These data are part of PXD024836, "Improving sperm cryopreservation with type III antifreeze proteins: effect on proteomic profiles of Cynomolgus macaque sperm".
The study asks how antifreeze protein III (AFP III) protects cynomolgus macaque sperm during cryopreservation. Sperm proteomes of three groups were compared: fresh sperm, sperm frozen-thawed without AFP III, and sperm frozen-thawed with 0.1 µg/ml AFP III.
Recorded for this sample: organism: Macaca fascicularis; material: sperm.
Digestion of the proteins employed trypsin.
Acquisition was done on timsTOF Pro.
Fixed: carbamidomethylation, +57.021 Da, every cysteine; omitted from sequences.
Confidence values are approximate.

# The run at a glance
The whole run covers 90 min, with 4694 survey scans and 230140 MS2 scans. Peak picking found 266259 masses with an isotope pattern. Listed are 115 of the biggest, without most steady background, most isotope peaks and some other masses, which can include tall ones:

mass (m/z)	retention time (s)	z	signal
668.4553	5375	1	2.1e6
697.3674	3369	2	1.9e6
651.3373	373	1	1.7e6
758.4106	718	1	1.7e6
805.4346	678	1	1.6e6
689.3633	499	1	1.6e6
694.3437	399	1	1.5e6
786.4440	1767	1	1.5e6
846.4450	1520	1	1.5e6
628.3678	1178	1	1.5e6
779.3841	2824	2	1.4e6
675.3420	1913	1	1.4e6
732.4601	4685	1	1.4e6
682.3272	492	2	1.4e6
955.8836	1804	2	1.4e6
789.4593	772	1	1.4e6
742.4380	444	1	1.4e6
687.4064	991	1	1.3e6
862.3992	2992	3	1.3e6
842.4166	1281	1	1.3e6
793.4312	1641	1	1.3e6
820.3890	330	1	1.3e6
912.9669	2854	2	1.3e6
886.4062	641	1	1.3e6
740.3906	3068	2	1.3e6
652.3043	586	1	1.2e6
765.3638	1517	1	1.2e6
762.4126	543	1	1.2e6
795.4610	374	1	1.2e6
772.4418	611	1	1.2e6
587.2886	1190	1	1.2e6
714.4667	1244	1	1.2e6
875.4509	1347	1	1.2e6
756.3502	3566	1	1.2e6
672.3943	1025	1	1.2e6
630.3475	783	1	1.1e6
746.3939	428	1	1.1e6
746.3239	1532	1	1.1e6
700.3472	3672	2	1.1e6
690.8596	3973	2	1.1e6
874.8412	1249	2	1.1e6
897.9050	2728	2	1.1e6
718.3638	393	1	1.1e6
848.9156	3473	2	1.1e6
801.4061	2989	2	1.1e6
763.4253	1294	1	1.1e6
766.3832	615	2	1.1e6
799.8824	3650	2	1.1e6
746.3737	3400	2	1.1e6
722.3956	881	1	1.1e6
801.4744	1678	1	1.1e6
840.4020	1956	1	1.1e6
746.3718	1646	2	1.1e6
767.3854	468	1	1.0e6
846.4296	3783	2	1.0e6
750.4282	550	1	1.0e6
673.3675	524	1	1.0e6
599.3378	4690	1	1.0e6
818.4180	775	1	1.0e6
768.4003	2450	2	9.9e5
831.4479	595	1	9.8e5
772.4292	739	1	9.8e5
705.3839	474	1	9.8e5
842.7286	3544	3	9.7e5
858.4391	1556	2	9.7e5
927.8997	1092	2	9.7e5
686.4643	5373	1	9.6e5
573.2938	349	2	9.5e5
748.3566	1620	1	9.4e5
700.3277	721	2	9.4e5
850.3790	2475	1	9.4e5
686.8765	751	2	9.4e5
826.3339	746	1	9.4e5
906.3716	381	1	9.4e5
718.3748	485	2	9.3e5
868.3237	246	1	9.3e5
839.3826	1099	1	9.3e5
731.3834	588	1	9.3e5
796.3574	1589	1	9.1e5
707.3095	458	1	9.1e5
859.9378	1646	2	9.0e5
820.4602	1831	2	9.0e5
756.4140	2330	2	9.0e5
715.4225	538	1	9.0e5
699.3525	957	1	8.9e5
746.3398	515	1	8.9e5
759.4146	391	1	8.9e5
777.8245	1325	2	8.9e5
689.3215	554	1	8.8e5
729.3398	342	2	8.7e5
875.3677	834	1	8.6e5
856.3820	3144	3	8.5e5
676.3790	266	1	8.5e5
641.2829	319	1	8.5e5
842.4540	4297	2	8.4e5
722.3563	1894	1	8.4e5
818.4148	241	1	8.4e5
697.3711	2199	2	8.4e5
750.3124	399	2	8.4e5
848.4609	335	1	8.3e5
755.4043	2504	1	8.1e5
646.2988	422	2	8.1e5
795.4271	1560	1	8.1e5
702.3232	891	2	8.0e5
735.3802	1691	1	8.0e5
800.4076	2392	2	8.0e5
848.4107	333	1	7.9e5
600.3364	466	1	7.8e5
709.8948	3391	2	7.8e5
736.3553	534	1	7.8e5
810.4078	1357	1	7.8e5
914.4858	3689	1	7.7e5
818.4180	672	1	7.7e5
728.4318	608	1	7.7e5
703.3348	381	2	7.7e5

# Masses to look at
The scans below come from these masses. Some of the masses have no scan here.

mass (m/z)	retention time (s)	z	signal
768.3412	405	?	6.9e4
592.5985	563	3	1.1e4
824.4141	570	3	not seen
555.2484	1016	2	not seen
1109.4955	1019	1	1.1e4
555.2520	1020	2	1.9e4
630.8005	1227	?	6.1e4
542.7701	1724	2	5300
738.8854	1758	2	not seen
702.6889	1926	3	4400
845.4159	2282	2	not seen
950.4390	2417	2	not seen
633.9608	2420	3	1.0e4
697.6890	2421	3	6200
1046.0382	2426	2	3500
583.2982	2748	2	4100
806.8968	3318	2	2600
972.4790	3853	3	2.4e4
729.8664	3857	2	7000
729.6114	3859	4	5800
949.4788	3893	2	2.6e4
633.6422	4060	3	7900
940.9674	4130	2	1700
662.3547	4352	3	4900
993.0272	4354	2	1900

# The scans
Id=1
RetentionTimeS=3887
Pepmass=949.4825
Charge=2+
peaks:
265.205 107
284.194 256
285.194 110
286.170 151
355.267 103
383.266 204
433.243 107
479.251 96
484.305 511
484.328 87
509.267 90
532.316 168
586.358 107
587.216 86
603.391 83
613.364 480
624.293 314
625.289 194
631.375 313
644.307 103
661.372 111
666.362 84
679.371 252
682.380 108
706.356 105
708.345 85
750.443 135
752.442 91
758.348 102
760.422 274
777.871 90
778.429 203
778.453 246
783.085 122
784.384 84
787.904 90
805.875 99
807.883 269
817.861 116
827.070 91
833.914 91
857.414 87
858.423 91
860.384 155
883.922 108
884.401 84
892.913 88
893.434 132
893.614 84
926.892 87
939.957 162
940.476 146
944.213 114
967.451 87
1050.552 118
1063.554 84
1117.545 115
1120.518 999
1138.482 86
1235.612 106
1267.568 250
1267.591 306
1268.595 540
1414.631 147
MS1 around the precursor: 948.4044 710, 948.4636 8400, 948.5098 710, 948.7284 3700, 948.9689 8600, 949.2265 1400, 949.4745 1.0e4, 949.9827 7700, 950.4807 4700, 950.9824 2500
Peak labels:
- 624.29: y5
- 1120.52: y10
- 1267.59: y11 +F
- 1414.63: y12 +F
- 758.35: y13²⁺ +T
- 807.88: y14²⁺ +V
- 857.41: y15²⁺ +V
- 284.19: b3 +IAV
- 383.27: b4 +V
- 484.31: b5 +T
- 631.38: b6 +F
- 778.45: b7 +F
- 625.29: y11-H2O²⁺
- 883.92: y16-H2O²⁺
- 613.36: b6-H2O
- 760.42: b7-H2O
- 355.27: a4
- 940.48: p-H2O²⁺
Putative peptide: IAVVTFFPENGVSDFQK
Certainty: very likely, 90%

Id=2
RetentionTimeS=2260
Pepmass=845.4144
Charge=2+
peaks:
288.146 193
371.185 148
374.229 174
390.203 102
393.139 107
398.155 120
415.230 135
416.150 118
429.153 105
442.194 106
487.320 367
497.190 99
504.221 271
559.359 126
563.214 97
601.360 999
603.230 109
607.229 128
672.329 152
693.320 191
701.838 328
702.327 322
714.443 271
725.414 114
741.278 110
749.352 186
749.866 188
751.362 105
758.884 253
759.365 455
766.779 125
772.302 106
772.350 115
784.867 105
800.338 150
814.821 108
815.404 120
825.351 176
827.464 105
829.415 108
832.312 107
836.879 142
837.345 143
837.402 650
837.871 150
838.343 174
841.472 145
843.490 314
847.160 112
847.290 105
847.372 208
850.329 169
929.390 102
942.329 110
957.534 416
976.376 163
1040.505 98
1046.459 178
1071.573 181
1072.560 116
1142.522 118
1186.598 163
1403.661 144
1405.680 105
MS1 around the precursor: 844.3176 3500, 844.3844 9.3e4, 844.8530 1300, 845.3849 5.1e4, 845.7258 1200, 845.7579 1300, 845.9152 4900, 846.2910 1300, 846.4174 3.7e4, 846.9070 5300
Peak labels:
- 487.32: y4
- 601.36: y5 +N
- 714.44: y6 +I
- 843.49: y7 +E
- 957.53: y8 +N
- 1071.57: y9 +N
- 1186.60: y10 +D
- 701.84: y12²⁺ +TD
- 504.22: b5
- 976.38: b9
- 693.32: y12-NH3²⁺
- 749.87: y13-NH3²⁺
- 371.19: b4-H2O
Putative peptide: SSLTDDNNEINLNIK
Certainty: near certain, 99%

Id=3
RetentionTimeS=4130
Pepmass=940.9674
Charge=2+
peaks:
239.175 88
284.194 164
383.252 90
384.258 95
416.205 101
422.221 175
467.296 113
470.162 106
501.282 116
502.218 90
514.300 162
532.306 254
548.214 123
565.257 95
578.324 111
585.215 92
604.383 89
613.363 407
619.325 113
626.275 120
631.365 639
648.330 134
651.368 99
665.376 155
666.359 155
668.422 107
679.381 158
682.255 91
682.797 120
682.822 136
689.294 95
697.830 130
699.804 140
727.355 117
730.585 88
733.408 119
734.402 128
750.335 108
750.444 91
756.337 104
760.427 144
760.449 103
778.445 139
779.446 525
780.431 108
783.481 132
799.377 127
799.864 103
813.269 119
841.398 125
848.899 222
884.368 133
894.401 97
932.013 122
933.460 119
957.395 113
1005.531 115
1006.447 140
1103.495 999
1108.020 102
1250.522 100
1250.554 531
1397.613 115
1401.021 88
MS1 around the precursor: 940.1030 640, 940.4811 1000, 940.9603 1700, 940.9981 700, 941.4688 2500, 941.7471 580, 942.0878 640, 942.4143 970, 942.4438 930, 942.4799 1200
Peak labels: no ion series assigned
Putative peptide: unidentified

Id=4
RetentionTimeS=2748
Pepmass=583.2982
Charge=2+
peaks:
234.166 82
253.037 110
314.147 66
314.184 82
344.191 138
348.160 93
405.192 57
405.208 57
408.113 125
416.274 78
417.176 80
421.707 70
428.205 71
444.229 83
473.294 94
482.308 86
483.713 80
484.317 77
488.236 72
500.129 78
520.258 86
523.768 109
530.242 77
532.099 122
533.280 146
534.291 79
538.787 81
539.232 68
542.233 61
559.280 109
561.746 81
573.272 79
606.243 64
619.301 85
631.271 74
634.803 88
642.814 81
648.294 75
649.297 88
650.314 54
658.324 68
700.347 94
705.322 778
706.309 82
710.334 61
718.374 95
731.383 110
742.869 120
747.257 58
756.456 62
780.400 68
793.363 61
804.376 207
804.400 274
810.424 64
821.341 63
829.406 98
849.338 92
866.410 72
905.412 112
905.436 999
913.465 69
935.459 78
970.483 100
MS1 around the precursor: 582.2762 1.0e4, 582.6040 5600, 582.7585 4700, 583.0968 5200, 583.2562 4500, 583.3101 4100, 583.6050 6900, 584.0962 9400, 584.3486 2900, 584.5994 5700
Peak labels:
- 533.28: y4
- 705.32: y6 +GD
- 804.40: y7 +V
- 905.44: y8 +T
- 631.27: y5-NH3
- 444.23: y8-H2O²⁺
- 344.19: b3-H2O
Putative peptide: FLTVGDWTAR
Certainty: very likely, 85%

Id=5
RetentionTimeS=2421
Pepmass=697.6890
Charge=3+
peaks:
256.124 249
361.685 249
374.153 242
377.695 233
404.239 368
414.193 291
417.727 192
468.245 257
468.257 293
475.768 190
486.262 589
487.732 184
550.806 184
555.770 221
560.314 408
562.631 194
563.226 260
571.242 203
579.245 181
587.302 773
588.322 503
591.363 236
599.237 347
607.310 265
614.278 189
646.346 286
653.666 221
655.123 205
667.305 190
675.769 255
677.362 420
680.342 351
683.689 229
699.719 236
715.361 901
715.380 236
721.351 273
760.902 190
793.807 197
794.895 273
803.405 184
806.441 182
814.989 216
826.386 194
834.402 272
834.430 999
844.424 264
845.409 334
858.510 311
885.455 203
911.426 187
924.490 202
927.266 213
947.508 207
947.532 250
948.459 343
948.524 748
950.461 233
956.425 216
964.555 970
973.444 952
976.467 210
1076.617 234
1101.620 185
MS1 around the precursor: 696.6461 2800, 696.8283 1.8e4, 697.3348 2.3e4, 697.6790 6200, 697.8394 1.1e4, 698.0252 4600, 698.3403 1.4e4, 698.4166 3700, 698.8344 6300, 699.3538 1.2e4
Peak labels:
- 486.26: y4
- 587.30: y5 +T
- 715.38: y6 +Q
- 844.42: y7 +E
- 973.44: y8 +E
- 924.49: y15²⁺
- 607.31: b5
- 721.35: b6 +N
- 834.43: b7 +L
- 417.73: b7²⁺
- 947.53: b8 +L
- 803.41: b13²⁺
- 826.39: y7-H2O
- 414.19: y7-NH3²⁺
- 956.43: y8-NH3
- 677.36: y11-NH3²⁺
- 1101.62: b9-NH3
- 550.81: b9-H2O²⁺
- 680.34: b11-NH3²⁺
- 794.90: b13-NH3²⁺
- 806.44: a7
Putative peptide: DQLIHNLLK(+43.01)EEQTPQNK
Certainty: very likely, 90%

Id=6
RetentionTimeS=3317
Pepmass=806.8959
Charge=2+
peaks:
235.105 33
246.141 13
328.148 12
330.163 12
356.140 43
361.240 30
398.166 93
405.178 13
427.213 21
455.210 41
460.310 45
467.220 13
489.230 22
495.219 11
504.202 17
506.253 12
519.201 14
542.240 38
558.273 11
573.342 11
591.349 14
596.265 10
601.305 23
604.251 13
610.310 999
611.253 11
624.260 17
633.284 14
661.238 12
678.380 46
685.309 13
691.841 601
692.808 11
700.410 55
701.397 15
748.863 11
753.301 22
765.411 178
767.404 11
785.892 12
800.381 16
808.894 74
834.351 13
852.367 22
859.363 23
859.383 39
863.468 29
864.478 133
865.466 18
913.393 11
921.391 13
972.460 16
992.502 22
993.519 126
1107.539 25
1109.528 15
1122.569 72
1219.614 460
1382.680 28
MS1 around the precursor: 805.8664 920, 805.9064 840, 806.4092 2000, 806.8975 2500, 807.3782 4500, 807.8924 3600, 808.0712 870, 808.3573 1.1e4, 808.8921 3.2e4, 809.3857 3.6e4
Peak labels:
- 246.14: y2 +QV
- 506.25: y4 +PY
- 913.39: y7 +YED
- 700.41: b6
- 863.47: b7 +Y
- 992.50: b8 +E
- 1107.54: b9 +D
- 489.23: y4-NH3
- 604.25: y5-NH3
Putative peptide: RFPSIVYEDPYQV
Certainty: likely, 70%

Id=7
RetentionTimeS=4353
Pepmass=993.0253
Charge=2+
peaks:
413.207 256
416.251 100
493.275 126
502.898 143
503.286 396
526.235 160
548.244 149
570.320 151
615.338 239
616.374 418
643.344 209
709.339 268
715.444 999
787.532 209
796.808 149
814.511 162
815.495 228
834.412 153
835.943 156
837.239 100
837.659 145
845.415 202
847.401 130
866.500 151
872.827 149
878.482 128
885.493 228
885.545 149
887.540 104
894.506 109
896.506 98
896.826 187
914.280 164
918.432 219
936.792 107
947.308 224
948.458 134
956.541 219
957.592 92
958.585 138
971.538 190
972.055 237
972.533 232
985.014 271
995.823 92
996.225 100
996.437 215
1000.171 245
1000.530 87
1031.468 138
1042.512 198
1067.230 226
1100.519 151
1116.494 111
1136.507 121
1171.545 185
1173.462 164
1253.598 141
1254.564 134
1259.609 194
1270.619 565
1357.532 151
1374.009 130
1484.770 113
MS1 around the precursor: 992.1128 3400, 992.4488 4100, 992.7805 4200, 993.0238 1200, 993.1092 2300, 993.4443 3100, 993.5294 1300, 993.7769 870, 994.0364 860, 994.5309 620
Peak labels:
- 503.29: y4
- 616.37: y5 +L
- 715.44: y6 +V
- 814.51: y7 +V
- 885.55: y8 +A
- 878.48: y15²⁺
- 643.34: b5
- 1100.52: b9
- 1171.55: b10 +A
- 1270.62: b11 +V
- 1253.60: b11-NH3
Putative peptide: TQK(+43.01)EIEQEAAVVLSQLR
Certainty: long shot, 30%

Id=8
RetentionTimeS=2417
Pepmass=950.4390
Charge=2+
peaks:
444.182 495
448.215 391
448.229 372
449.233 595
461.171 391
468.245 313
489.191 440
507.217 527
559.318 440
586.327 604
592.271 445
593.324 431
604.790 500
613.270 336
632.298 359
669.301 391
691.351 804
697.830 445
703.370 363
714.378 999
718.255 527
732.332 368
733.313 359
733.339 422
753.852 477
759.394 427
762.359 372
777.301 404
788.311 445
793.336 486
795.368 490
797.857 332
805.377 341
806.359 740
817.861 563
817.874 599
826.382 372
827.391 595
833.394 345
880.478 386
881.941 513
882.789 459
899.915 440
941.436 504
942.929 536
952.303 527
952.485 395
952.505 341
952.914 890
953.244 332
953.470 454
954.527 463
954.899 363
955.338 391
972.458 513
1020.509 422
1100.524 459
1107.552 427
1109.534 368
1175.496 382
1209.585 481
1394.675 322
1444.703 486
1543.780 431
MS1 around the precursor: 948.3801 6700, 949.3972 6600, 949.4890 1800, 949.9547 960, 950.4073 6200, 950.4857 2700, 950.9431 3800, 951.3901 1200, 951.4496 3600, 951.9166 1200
Peak labels:
- 448.23: y3 +CIR
- 691.35: y5 +KD
- 806.36: y6 +D
- 1020.51: y8 +TL
- 1107.55: y9 +S
- 604.79: y10²⁺ +T
- 1394.68: y11 +W
- 697.83: y11²⁺
- 762.36: y12²⁺ +E
- 826.38: y13²⁺ +Q
- 899.92: y14²⁺ +F
- 793.34: b6
- 753.85: y12-NH3²⁺
- 817.87: y13-NH3²⁺
- 489.19: b4-NH3
- 797.86: b13-H2O²⁺
- 941.44: p-H2O²⁺
- 444.18: int. QEW
Putative peptide: TFQEWTSTLDKDCIR
Certainty: near certain, 99%

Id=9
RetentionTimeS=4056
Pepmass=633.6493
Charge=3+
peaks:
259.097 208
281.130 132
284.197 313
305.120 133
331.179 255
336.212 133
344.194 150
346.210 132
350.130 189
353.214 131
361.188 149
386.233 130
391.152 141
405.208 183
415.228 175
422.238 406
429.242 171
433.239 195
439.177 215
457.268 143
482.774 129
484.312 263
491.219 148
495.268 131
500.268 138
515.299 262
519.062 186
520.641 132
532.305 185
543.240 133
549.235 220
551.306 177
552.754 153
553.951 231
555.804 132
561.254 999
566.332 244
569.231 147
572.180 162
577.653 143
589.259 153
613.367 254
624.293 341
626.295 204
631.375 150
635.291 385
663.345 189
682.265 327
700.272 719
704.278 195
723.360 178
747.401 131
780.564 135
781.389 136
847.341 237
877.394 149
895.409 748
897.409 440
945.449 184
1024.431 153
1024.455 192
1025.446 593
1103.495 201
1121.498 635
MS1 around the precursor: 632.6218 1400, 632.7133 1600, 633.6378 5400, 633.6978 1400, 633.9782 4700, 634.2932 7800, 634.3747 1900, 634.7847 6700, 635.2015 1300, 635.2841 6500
Relative to scan 1, this peptide measures about 0.98 Da heavier. Recurring here: scan 1's b3, b5, b6 and y5. Shifted by that mass: that scan's y10 to 1121.50.
Peak labels:
- 422.24: y3 +FQK
- 624.29: y5 +SD
- 723.36: y6 +V
- 895.41: y8 +N(+0.98)G
- 1024.46: y9 +E
- 1121.50: y10 +P
- 561.25: y10²⁺
- 284.20: b3 +IAV
- 484.31: b5 +VT
- 631.38: b6 +F
- 405.21: y3-NH3
- 877.39: y8-H2O
- 1103.50: y10-H2O
- 613.37: b6-H2O
- 350.13: int. SDF
Putative peptide: IAVVTFFPEN(+0.98)GVSDFQK
Certainty: near certain, 98%

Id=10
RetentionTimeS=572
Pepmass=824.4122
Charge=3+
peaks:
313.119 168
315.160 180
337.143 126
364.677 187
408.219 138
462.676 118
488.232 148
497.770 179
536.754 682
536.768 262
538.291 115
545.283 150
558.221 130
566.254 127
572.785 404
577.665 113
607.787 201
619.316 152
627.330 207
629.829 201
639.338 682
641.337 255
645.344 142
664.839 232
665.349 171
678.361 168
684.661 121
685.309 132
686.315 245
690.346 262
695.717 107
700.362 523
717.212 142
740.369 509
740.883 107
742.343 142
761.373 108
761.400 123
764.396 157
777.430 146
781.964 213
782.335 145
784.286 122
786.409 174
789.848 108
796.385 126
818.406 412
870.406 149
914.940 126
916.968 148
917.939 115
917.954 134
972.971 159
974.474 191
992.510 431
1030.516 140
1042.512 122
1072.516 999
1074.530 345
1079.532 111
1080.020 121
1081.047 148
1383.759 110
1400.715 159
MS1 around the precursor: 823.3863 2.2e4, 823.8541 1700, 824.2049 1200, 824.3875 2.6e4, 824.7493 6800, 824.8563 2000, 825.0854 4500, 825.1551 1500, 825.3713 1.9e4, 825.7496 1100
Peak labels:
- 645.34: y6
- 488.23: y10²⁺
- 1072.52: y11 +P
- 536.77: y11²⁺
- 607.79: y13²⁺ +AA
- 740.37: y16²⁺ +PPA
- 916.97: y19²⁺ +PQQ
- 1030.52: y21²⁺ +VQ
- 315.16: b3 +DKA
- 639.34: b6 +PVQ
- 992.51: b9 +PQQ
- 545.28: b10²⁺ +P
- 664.84: b13²⁺ +PAA
- 700.36: b14²⁺ +A
- 1042.51: b21²⁺
- 627.33: y6-H2O
- 818.41: p-H2O³⁺
- 408.22: int. PPAAA
- 619.32: int. PQQPPA
Putative peptide: DKAPVQPQQPPAAAPGGTDEKPSGK
Certainty: very likely, 90%

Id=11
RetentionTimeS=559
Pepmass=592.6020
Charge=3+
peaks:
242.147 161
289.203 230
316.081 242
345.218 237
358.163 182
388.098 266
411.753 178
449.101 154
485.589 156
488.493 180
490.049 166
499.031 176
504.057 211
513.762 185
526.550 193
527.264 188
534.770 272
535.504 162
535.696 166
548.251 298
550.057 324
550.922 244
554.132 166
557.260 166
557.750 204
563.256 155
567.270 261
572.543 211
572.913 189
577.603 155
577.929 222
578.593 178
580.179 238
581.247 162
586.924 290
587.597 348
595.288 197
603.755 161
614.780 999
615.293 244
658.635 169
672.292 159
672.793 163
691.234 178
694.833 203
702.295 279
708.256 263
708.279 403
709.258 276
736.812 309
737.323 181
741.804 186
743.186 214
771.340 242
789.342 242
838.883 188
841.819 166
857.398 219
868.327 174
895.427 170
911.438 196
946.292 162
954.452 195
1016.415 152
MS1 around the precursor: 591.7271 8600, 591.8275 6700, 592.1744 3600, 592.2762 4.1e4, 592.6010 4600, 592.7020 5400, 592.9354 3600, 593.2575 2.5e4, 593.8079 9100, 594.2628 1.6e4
Peak labels:
- 345.22: y3 +LGR
- 534.77: y9²⁺
- 614.78: y10²⁺ +C
- 672.29: y11²⁺ +D
- 736.81: y12²⁺ +E
- 708.26: b5
- 857.40: y7-NH3
- 954.45: y8-NH3
- 691.23: b5-NH3
- 586.92: p-NH3³⁺
- 672.79: y11²⁺+i
Putative peptide: FREDCPPDREELGR
Certainty: very likely, 90%

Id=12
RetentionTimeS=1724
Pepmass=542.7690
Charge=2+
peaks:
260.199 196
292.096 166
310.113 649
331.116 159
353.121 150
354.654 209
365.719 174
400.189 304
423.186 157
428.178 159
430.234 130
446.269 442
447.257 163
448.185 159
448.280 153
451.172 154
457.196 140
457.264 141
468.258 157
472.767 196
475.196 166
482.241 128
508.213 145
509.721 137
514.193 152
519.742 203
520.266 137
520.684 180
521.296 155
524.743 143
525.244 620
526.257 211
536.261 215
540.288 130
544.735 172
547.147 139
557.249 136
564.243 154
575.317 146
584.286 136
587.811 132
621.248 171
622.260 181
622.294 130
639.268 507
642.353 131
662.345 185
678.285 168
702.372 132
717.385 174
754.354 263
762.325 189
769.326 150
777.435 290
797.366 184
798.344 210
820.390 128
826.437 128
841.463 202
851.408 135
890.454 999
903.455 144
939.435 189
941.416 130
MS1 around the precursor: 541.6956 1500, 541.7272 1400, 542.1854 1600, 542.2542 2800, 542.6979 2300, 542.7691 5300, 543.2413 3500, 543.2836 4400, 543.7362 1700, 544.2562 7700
Peak labels:
- 260.20: y2 +LK
- 446.27: y3 +W
- 575.32: y4 +E
- 662.35: y5 +S
- 890.45: y7 +DL
- 310.11: b3 +GHD
- 639.27: b6 +LSE
- 292.10: b3-H2O
- 621.25: b6-H2O
Putative peptide: GHDLSEWLK
Certainty: near certain, 99%

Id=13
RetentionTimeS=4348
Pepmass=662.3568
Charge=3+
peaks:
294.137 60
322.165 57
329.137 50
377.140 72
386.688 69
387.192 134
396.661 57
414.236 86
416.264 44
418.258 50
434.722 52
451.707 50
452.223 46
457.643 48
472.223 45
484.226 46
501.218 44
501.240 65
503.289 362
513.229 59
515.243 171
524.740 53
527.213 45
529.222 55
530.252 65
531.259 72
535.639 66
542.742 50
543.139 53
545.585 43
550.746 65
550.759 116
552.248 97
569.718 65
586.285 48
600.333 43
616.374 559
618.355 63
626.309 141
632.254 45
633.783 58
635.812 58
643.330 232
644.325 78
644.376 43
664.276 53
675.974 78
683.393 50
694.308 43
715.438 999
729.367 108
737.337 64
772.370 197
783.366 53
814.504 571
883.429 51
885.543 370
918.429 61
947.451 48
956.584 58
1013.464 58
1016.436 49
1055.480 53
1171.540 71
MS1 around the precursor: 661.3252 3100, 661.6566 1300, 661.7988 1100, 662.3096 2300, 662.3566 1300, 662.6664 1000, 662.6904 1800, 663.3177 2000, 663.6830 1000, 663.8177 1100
Peak labels:
- 416.26: y3 +QLR
- 503.29: y4 +S
- 616.37: y5 +L
- 715.44: y6 +V
- 814.50: y7 +V
- 885.54: y8 +A
- 956.58: y9 +A
- 530.25: b4
- 643.33: b5 +I
- 322.17: b5²⁺
- 772.37: b6 +E
- 386.69: b6²⁺
- 515.24: b8²⁺ +QE
- 550.76: b9²⁺ +A
- 1171.54: b10 +A
- 586.29: b10²⁺
- 635.81: b11²⁺ +V
- 513.23: b4-NH3
- 626.31: b5-NH3
- 883.43: b7-NH3
Putative peptide: (+43.01)-TQKEIEQEAAVVLSQLR
Certainty: toss-up, 45%
Other candidates: TQK(+43.01)EIEQEAAVVLSQLR (toss-up, 45%)

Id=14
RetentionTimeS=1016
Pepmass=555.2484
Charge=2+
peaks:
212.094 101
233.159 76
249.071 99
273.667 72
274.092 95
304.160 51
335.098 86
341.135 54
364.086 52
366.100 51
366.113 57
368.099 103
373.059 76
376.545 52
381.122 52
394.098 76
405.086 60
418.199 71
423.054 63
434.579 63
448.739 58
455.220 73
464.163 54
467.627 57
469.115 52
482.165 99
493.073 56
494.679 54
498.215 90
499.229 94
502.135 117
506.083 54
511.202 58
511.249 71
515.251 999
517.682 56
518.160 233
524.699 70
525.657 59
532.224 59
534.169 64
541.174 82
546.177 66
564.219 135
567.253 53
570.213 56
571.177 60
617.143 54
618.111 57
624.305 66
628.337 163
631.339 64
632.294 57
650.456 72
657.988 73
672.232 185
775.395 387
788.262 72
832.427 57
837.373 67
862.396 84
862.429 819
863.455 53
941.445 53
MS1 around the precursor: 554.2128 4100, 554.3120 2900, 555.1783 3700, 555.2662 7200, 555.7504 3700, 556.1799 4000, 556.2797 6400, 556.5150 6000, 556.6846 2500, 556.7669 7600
Peak labels:
- 304.16: y2 +ER
- 418.20: y3 +N
- 515.25: y4 +P
- 628.34: y5 +I
- 775.40: y6 +F
- 862.43: y7 +S
- 335.10: b3 +SCS
- 482.17: b4 +F
Putative peptide: SCSFIPNER
Certainty: near certain, 99%

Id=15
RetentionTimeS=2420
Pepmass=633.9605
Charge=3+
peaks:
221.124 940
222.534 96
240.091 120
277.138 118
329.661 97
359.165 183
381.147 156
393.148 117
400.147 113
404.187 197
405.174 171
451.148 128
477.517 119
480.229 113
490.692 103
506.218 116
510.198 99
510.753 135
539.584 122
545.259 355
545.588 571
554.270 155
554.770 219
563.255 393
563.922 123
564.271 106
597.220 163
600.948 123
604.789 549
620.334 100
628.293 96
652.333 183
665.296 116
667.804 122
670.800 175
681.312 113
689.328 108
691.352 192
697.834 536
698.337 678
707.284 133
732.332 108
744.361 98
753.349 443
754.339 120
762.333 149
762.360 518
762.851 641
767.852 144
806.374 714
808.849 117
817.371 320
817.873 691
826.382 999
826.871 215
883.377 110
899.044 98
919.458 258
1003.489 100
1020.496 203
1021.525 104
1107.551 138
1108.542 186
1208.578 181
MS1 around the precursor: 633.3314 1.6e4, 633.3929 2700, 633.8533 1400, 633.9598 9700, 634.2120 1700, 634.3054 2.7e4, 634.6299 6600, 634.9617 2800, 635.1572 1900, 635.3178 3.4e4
Same neutral mass as scan 8, in a different charge state and at about the same time. Shared peaks include scan 8's y5, y6, y8, y9, y10²⁺, y11²⁺, y12²⁺ and y13²⁺.
Peak labels:
- 563.26: y4
- 691.35: y5 +K
- 806.37: y6 +D
- 919.46: y7 +L
- 1020.50: y8 +T
- 510.75: y8²⁺
- 1107.55: y9 +S
- 554.27: y9²⁺
- 1208.58: y10 +T
- 604.79: y10²⁺
- 697.83: y11²⁺ +W
- 762.36: y12²⁺ +E
- 826.38: y13²⁺ +Q
- 506.22: b4
- 1003.49: y8-NH3
- 545.26: y9-H2O²⁺
- 689.33: y11-NH3²⁺
- 753.35: y12-H2O²⁺
- 817.37: y13-H2O²⁺
- 817.87: y13-NH3²⁺
- 359.17: b3-H2O
- 221.12: a2
- 628.29: p-NH3³⁺
- 405.17: int. FQE
- 698.34: y11²⁺+i
Putative peptide: TFQEWTSTLDKDCIR
Certainty: near certain, 99%

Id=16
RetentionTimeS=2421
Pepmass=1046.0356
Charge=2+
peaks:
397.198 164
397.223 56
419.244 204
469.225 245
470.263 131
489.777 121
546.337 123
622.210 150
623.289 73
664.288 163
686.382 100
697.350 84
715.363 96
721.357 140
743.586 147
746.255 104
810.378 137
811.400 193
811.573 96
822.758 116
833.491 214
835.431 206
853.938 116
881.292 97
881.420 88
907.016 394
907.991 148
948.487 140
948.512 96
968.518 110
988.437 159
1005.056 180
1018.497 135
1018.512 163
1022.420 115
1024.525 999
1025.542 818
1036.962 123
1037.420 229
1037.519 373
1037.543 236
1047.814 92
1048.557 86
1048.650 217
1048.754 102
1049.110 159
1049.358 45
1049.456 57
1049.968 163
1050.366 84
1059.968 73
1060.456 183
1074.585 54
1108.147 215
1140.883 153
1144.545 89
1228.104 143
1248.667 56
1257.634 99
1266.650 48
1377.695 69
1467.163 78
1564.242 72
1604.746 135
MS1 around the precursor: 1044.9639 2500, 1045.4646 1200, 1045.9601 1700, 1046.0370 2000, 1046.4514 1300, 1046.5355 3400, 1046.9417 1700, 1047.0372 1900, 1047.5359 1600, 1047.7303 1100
Peak labels:
- 1144.55: y9
- 1257.63: y10 +L
- 470.26: b4
- 721.36: b6 +HN
- 1037.54: p-NH3²⁺
Putative peptide: DQLIHNLLKEEQTPQNK(+43.01)
Certainty: long shot, 30%
Other candidates: DQLIHNLLK(+43.01)EEQTPQNK (long shot, 5%)

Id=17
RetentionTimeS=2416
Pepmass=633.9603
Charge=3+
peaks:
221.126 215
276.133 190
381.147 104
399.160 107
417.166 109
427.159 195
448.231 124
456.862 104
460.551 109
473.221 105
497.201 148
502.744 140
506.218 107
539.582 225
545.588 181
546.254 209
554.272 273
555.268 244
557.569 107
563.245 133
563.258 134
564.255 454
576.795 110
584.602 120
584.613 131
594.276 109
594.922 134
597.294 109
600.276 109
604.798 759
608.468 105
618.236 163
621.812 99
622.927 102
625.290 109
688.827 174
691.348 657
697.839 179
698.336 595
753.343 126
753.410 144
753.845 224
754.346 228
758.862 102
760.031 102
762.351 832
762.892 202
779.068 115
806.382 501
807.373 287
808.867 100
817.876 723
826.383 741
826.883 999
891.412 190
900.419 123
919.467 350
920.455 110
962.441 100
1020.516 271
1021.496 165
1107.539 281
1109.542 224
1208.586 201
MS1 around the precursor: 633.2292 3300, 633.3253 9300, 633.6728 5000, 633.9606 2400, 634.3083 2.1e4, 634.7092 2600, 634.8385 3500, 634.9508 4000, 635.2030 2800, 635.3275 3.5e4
The same precursor as scan 15 and at about the same time. The peaks in common include that scan's y8, y9, y9²⁺, y10, y10²⁺, y11²⁺, y12²⁺ and y13²⁺.
Peak labels:
- 448.23: y3 +CIR
- 563.26: y4 +D
- 691.35: y5 +K
- 806.38: y6 +D
- 919.47: y7 +L
- 1020.52: y8 +T
- 1107.54: y9 +S
- 554.27: y9²⁺
- 1208.59: y10 +T
- 604.80: y10²⁺
- 697.84: y11²⁺ +W
- 762.35: y12²⁺ +E
- 826.38: y13²⁺ +Q
- 506.22: b4
- 688.83: y11-H2O²⁺
- 753.34: y12-H2O²⁺
- 753.85: y12-NH3²⁺
- 817.88: y13-NH3²⁺
- 891.41: y14-NH3²⁺
- 221.13: a2
- 276.13: int. FQ
- 754.35: y12-NH3²⁺+i
- 826.88: y13²⁺+i
Putative peptide: TFQEWTSTLDKDCIR
Certainty: near certain, 99%

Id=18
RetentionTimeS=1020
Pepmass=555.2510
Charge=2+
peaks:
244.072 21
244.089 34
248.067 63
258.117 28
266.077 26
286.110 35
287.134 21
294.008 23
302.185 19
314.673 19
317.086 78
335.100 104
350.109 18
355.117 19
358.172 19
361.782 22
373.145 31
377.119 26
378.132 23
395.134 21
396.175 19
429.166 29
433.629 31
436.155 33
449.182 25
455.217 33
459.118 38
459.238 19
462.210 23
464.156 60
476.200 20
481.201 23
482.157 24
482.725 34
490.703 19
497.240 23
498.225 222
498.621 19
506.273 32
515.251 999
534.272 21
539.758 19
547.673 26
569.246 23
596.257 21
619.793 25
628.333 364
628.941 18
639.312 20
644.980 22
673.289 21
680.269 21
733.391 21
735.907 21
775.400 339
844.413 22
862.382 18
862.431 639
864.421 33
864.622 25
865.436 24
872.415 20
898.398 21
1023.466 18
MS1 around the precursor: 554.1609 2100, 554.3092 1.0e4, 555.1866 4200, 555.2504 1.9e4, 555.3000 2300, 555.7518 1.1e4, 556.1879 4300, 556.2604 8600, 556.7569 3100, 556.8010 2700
The same precursor as scan 14 and at about the same time. Shared peaks include that scan's b3, y4, y5, y6 and y7.
Peak labels:
- 515.25: y4
- 628.33: y5 +I
- 314.67: y5²⁺
- 775.40: y6 +F
- 862.43: y7 +S
- 248.07: b2 +SC
- 335.10: b3 +S
- 287.13: y2-NH3
- 497.24: y4-H2O
- 498.23: y4-NH3
- 844.41: y7-H2O
- 317.09: b3-H2O
- 464.16: b4-H2O
- 244.09: int. NE
- 395.13: int. CSF
Putative peptide: SCSFIPNER
Certainty: near certain, 99%

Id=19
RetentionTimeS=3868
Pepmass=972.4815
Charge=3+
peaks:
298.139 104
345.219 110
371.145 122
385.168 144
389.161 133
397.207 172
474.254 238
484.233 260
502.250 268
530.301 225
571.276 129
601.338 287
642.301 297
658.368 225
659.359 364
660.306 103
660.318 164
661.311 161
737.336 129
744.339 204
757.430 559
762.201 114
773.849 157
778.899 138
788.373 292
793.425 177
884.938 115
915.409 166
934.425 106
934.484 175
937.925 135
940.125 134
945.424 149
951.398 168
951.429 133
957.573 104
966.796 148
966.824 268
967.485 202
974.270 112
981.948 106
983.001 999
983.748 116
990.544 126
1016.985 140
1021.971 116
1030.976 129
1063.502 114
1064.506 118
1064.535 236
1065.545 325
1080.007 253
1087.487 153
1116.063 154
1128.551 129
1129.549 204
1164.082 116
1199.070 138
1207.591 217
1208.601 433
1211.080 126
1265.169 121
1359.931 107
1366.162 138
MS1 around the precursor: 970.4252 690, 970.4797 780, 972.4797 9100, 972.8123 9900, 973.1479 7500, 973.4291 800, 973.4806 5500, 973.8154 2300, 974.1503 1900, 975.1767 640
Peak labels:
- 345.22: y3 +GLR
- 530.30: y6 +GGA
- 601.34: y7 +A
- 658.37: y8 +G
- 757.43: y9 +V
- 884.94: y18²⁺
- 934.48: y19²⁺ +V
- 983.00: y20²⁺ +P
- 1064.54: y21²⁺ +Y
- 1128.55: y22²⁺ +Q
- 1164.08: y23²⁺ +A
- 1207.59: y24²⁺ +S
- 389.16: b4
- 502.25: b5 +I
- 660.32: b7 +SA
- 788.37: b8 +Q
- 951.43: b9 +Y
- 945.42: b17²⁺
- 1080.01: b20²⁺ +AVV
- 1129.55: b21²⁺ +V
- 1199.07: y24-NH3²⁺
- 484.23: b5-H2O
- 571.28: b6-H2O
- 642.30: b7-H2O
- 934.43: b9-NH3
- 1021.97: b19-NH3²⁺
- 474.25: a5
- 966.82: p-NH3³⁺
Putative peptide: VSDSISAQYPVVDHEFDAVVVGAGGAGLR
Certainty: near certain, 99%

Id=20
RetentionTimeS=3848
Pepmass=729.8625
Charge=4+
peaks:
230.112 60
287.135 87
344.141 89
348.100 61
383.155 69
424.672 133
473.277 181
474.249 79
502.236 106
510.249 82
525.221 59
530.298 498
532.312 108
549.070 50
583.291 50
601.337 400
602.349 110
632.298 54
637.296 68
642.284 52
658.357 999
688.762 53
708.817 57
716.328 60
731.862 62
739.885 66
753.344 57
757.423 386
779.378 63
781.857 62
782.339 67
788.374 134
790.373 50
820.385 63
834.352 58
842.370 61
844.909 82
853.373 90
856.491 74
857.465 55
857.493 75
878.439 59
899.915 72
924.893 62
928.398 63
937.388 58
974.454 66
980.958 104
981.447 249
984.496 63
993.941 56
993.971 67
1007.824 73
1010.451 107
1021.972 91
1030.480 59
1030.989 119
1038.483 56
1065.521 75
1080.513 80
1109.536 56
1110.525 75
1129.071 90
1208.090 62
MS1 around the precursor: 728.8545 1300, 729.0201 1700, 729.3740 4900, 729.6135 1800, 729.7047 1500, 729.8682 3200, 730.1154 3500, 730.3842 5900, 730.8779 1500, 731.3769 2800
Peak labels:
- 473.28: y5
- 530.30: y6 +G
- 601.34: y7 +A
- 658.36: y8 +G
- 757.42: y9 +V
- 856.49: y10 +V
- 788.37: b8
- 980.96: b18²⁺
- 1030.48: b19²⁺ +V
- 1021.97: b19-NH3²⁺
- 857.49: y10+i
- 1030.99: b19²⁺+i
Putative peptide: VSDSISAQYPVVDHEFDAVVVGAGGAGLR picked at isotope +1
Certainty: very likely, 90%

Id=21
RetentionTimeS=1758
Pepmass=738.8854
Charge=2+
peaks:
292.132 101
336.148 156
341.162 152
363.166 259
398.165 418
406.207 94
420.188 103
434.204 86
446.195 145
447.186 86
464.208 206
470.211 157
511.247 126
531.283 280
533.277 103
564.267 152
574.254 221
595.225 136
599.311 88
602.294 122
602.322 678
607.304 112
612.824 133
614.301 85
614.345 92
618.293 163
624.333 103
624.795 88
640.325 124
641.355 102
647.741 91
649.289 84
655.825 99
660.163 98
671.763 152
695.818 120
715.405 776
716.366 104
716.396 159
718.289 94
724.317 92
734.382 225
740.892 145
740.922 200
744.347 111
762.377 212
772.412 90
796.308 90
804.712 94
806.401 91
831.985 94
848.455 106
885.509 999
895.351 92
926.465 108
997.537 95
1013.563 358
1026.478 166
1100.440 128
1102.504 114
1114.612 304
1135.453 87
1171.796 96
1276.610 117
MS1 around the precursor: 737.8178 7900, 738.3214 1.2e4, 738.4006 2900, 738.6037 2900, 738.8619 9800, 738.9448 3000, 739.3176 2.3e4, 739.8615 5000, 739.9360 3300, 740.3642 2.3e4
Peak labels:
- 531.28: y4
- 602.32: y5 +A
- 715.41: y6 +L
- 885.51: y8 +GL
- 1013.56: y9 +Q
- 1114.61: y10 +T
- 363.17: b3 +AYQ
- 464.21: b4 +T
- 649.29: b6 +QG
- 762.38: b7 +L
- 446.20: b4-H2O
- 447.19: b4-NH3
- 574.25: b5-H2O
- 734.38: a7
Putative peptide: AYQTQGLLAQEVR
Certainty: near certain, 99%

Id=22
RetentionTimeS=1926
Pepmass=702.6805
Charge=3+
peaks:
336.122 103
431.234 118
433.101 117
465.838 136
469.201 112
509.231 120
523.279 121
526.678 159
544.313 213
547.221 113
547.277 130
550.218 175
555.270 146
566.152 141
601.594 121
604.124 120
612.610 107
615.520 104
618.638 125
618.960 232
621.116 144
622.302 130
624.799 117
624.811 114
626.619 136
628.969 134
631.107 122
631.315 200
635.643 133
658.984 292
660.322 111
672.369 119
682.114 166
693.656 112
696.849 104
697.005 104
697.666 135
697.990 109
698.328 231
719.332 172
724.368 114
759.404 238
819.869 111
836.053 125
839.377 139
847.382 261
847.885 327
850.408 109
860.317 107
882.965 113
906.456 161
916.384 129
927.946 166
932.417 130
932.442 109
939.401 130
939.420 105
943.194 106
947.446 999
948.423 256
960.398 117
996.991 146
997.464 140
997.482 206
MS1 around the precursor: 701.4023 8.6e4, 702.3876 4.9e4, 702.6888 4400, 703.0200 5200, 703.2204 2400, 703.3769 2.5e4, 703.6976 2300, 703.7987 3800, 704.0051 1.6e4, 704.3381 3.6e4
Peak labels:
- 431.23: y3 +QQR
- 544.31: y4 +L
- 672.37: y5 +Q
- 759.40: y6 +S
- 906.46: y7 +F
- 696.85: y11²⁺
- 847.38: y14²⁺ +GED
- 947.45: y16²⁺ +SL
- 996.99: y17²⁺ +V
- 939.42: b9-H2O
- 697.01: p-NH3³⁺
- 847.89: y14²⁺+i
Putative peptide: IVSLGEDDQDKFSQLQQR
Certainty: very likely, 90%

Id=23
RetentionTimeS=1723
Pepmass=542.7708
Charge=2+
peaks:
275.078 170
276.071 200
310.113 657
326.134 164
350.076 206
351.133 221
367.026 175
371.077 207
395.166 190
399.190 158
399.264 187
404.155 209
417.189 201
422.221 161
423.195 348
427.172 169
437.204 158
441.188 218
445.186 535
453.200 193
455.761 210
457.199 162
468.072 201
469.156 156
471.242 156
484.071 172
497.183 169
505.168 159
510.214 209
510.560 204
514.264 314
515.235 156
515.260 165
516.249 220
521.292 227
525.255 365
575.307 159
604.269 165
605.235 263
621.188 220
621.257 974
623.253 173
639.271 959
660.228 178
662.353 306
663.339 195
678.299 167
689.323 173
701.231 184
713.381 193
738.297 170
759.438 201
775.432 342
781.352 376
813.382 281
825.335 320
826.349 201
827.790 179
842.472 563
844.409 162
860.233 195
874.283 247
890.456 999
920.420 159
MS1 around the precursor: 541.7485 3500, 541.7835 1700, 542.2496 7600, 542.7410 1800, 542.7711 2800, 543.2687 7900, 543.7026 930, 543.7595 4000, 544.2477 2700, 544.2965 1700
Same precursor as scan 12 and at about the same time. Recurring here: that scan's b3, b6, y5 and y7.
Peak labels:
- 662.35: y5
- 775.43: y6 +L
- 890.46: y7 +D
- 514.26: y8²⁺ +H
- 310.11: b3 +GHD
- 423.20: b4 +L
- 639.27: b6 +SE
- 621.26: b6-H2O
- 920.42: b8-H2O
Putative peptide: GHDLSEWLK
Certainty: near certain, 99%

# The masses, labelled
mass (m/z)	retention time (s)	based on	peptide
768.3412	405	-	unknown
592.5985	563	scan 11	FREDCPPDREELGR
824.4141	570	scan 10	DKAPVQPQQPPAAAPGGTDEKPSGK
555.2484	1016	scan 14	SCSFIPNER
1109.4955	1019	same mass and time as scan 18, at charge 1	SCSFIPNER
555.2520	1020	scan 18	SCSFIPNER
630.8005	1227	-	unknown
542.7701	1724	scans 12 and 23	GHDLSEWLK
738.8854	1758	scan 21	AYQTQGLLAQEVR
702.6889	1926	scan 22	IVSLGEDDQDKFSQLQQR
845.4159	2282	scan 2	SSLTDDNNEINLNIK
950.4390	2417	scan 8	TFQEWTSTLDKDCIR
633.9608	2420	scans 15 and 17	TFQEWTSTLDKDCIR
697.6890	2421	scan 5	DQLIHNLLK(+43.01)EEQTPQNK
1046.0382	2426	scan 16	DQLIHNLLKEEQTPQNK(+43.01) (only a guess)
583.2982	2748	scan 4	FLTVGDWTAR
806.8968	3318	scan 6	RFPSIVYEDPYQV (uncertain)
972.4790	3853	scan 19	VSDSISAQYPVVDHEFDAVVVGAGGAGLR
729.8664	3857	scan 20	VSDSISAQYPVVDHEFDAVVVGAGGAGLR picked at isotope +1
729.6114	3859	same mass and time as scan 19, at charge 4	VSDSISAQYPVVDHEFDAVVVGAGGAGLR
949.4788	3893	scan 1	IAVVTFFPENGVSDFQK
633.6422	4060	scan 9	IAVVTFFPEN(+0.98)GVSDFQK
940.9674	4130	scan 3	unknown
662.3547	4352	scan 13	(+43.01)-TQKEIEQEAAVVLSQLR (site uncertain)
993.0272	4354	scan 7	TQK(+43.01)EIEQEAAVVLSQLR (only a guess)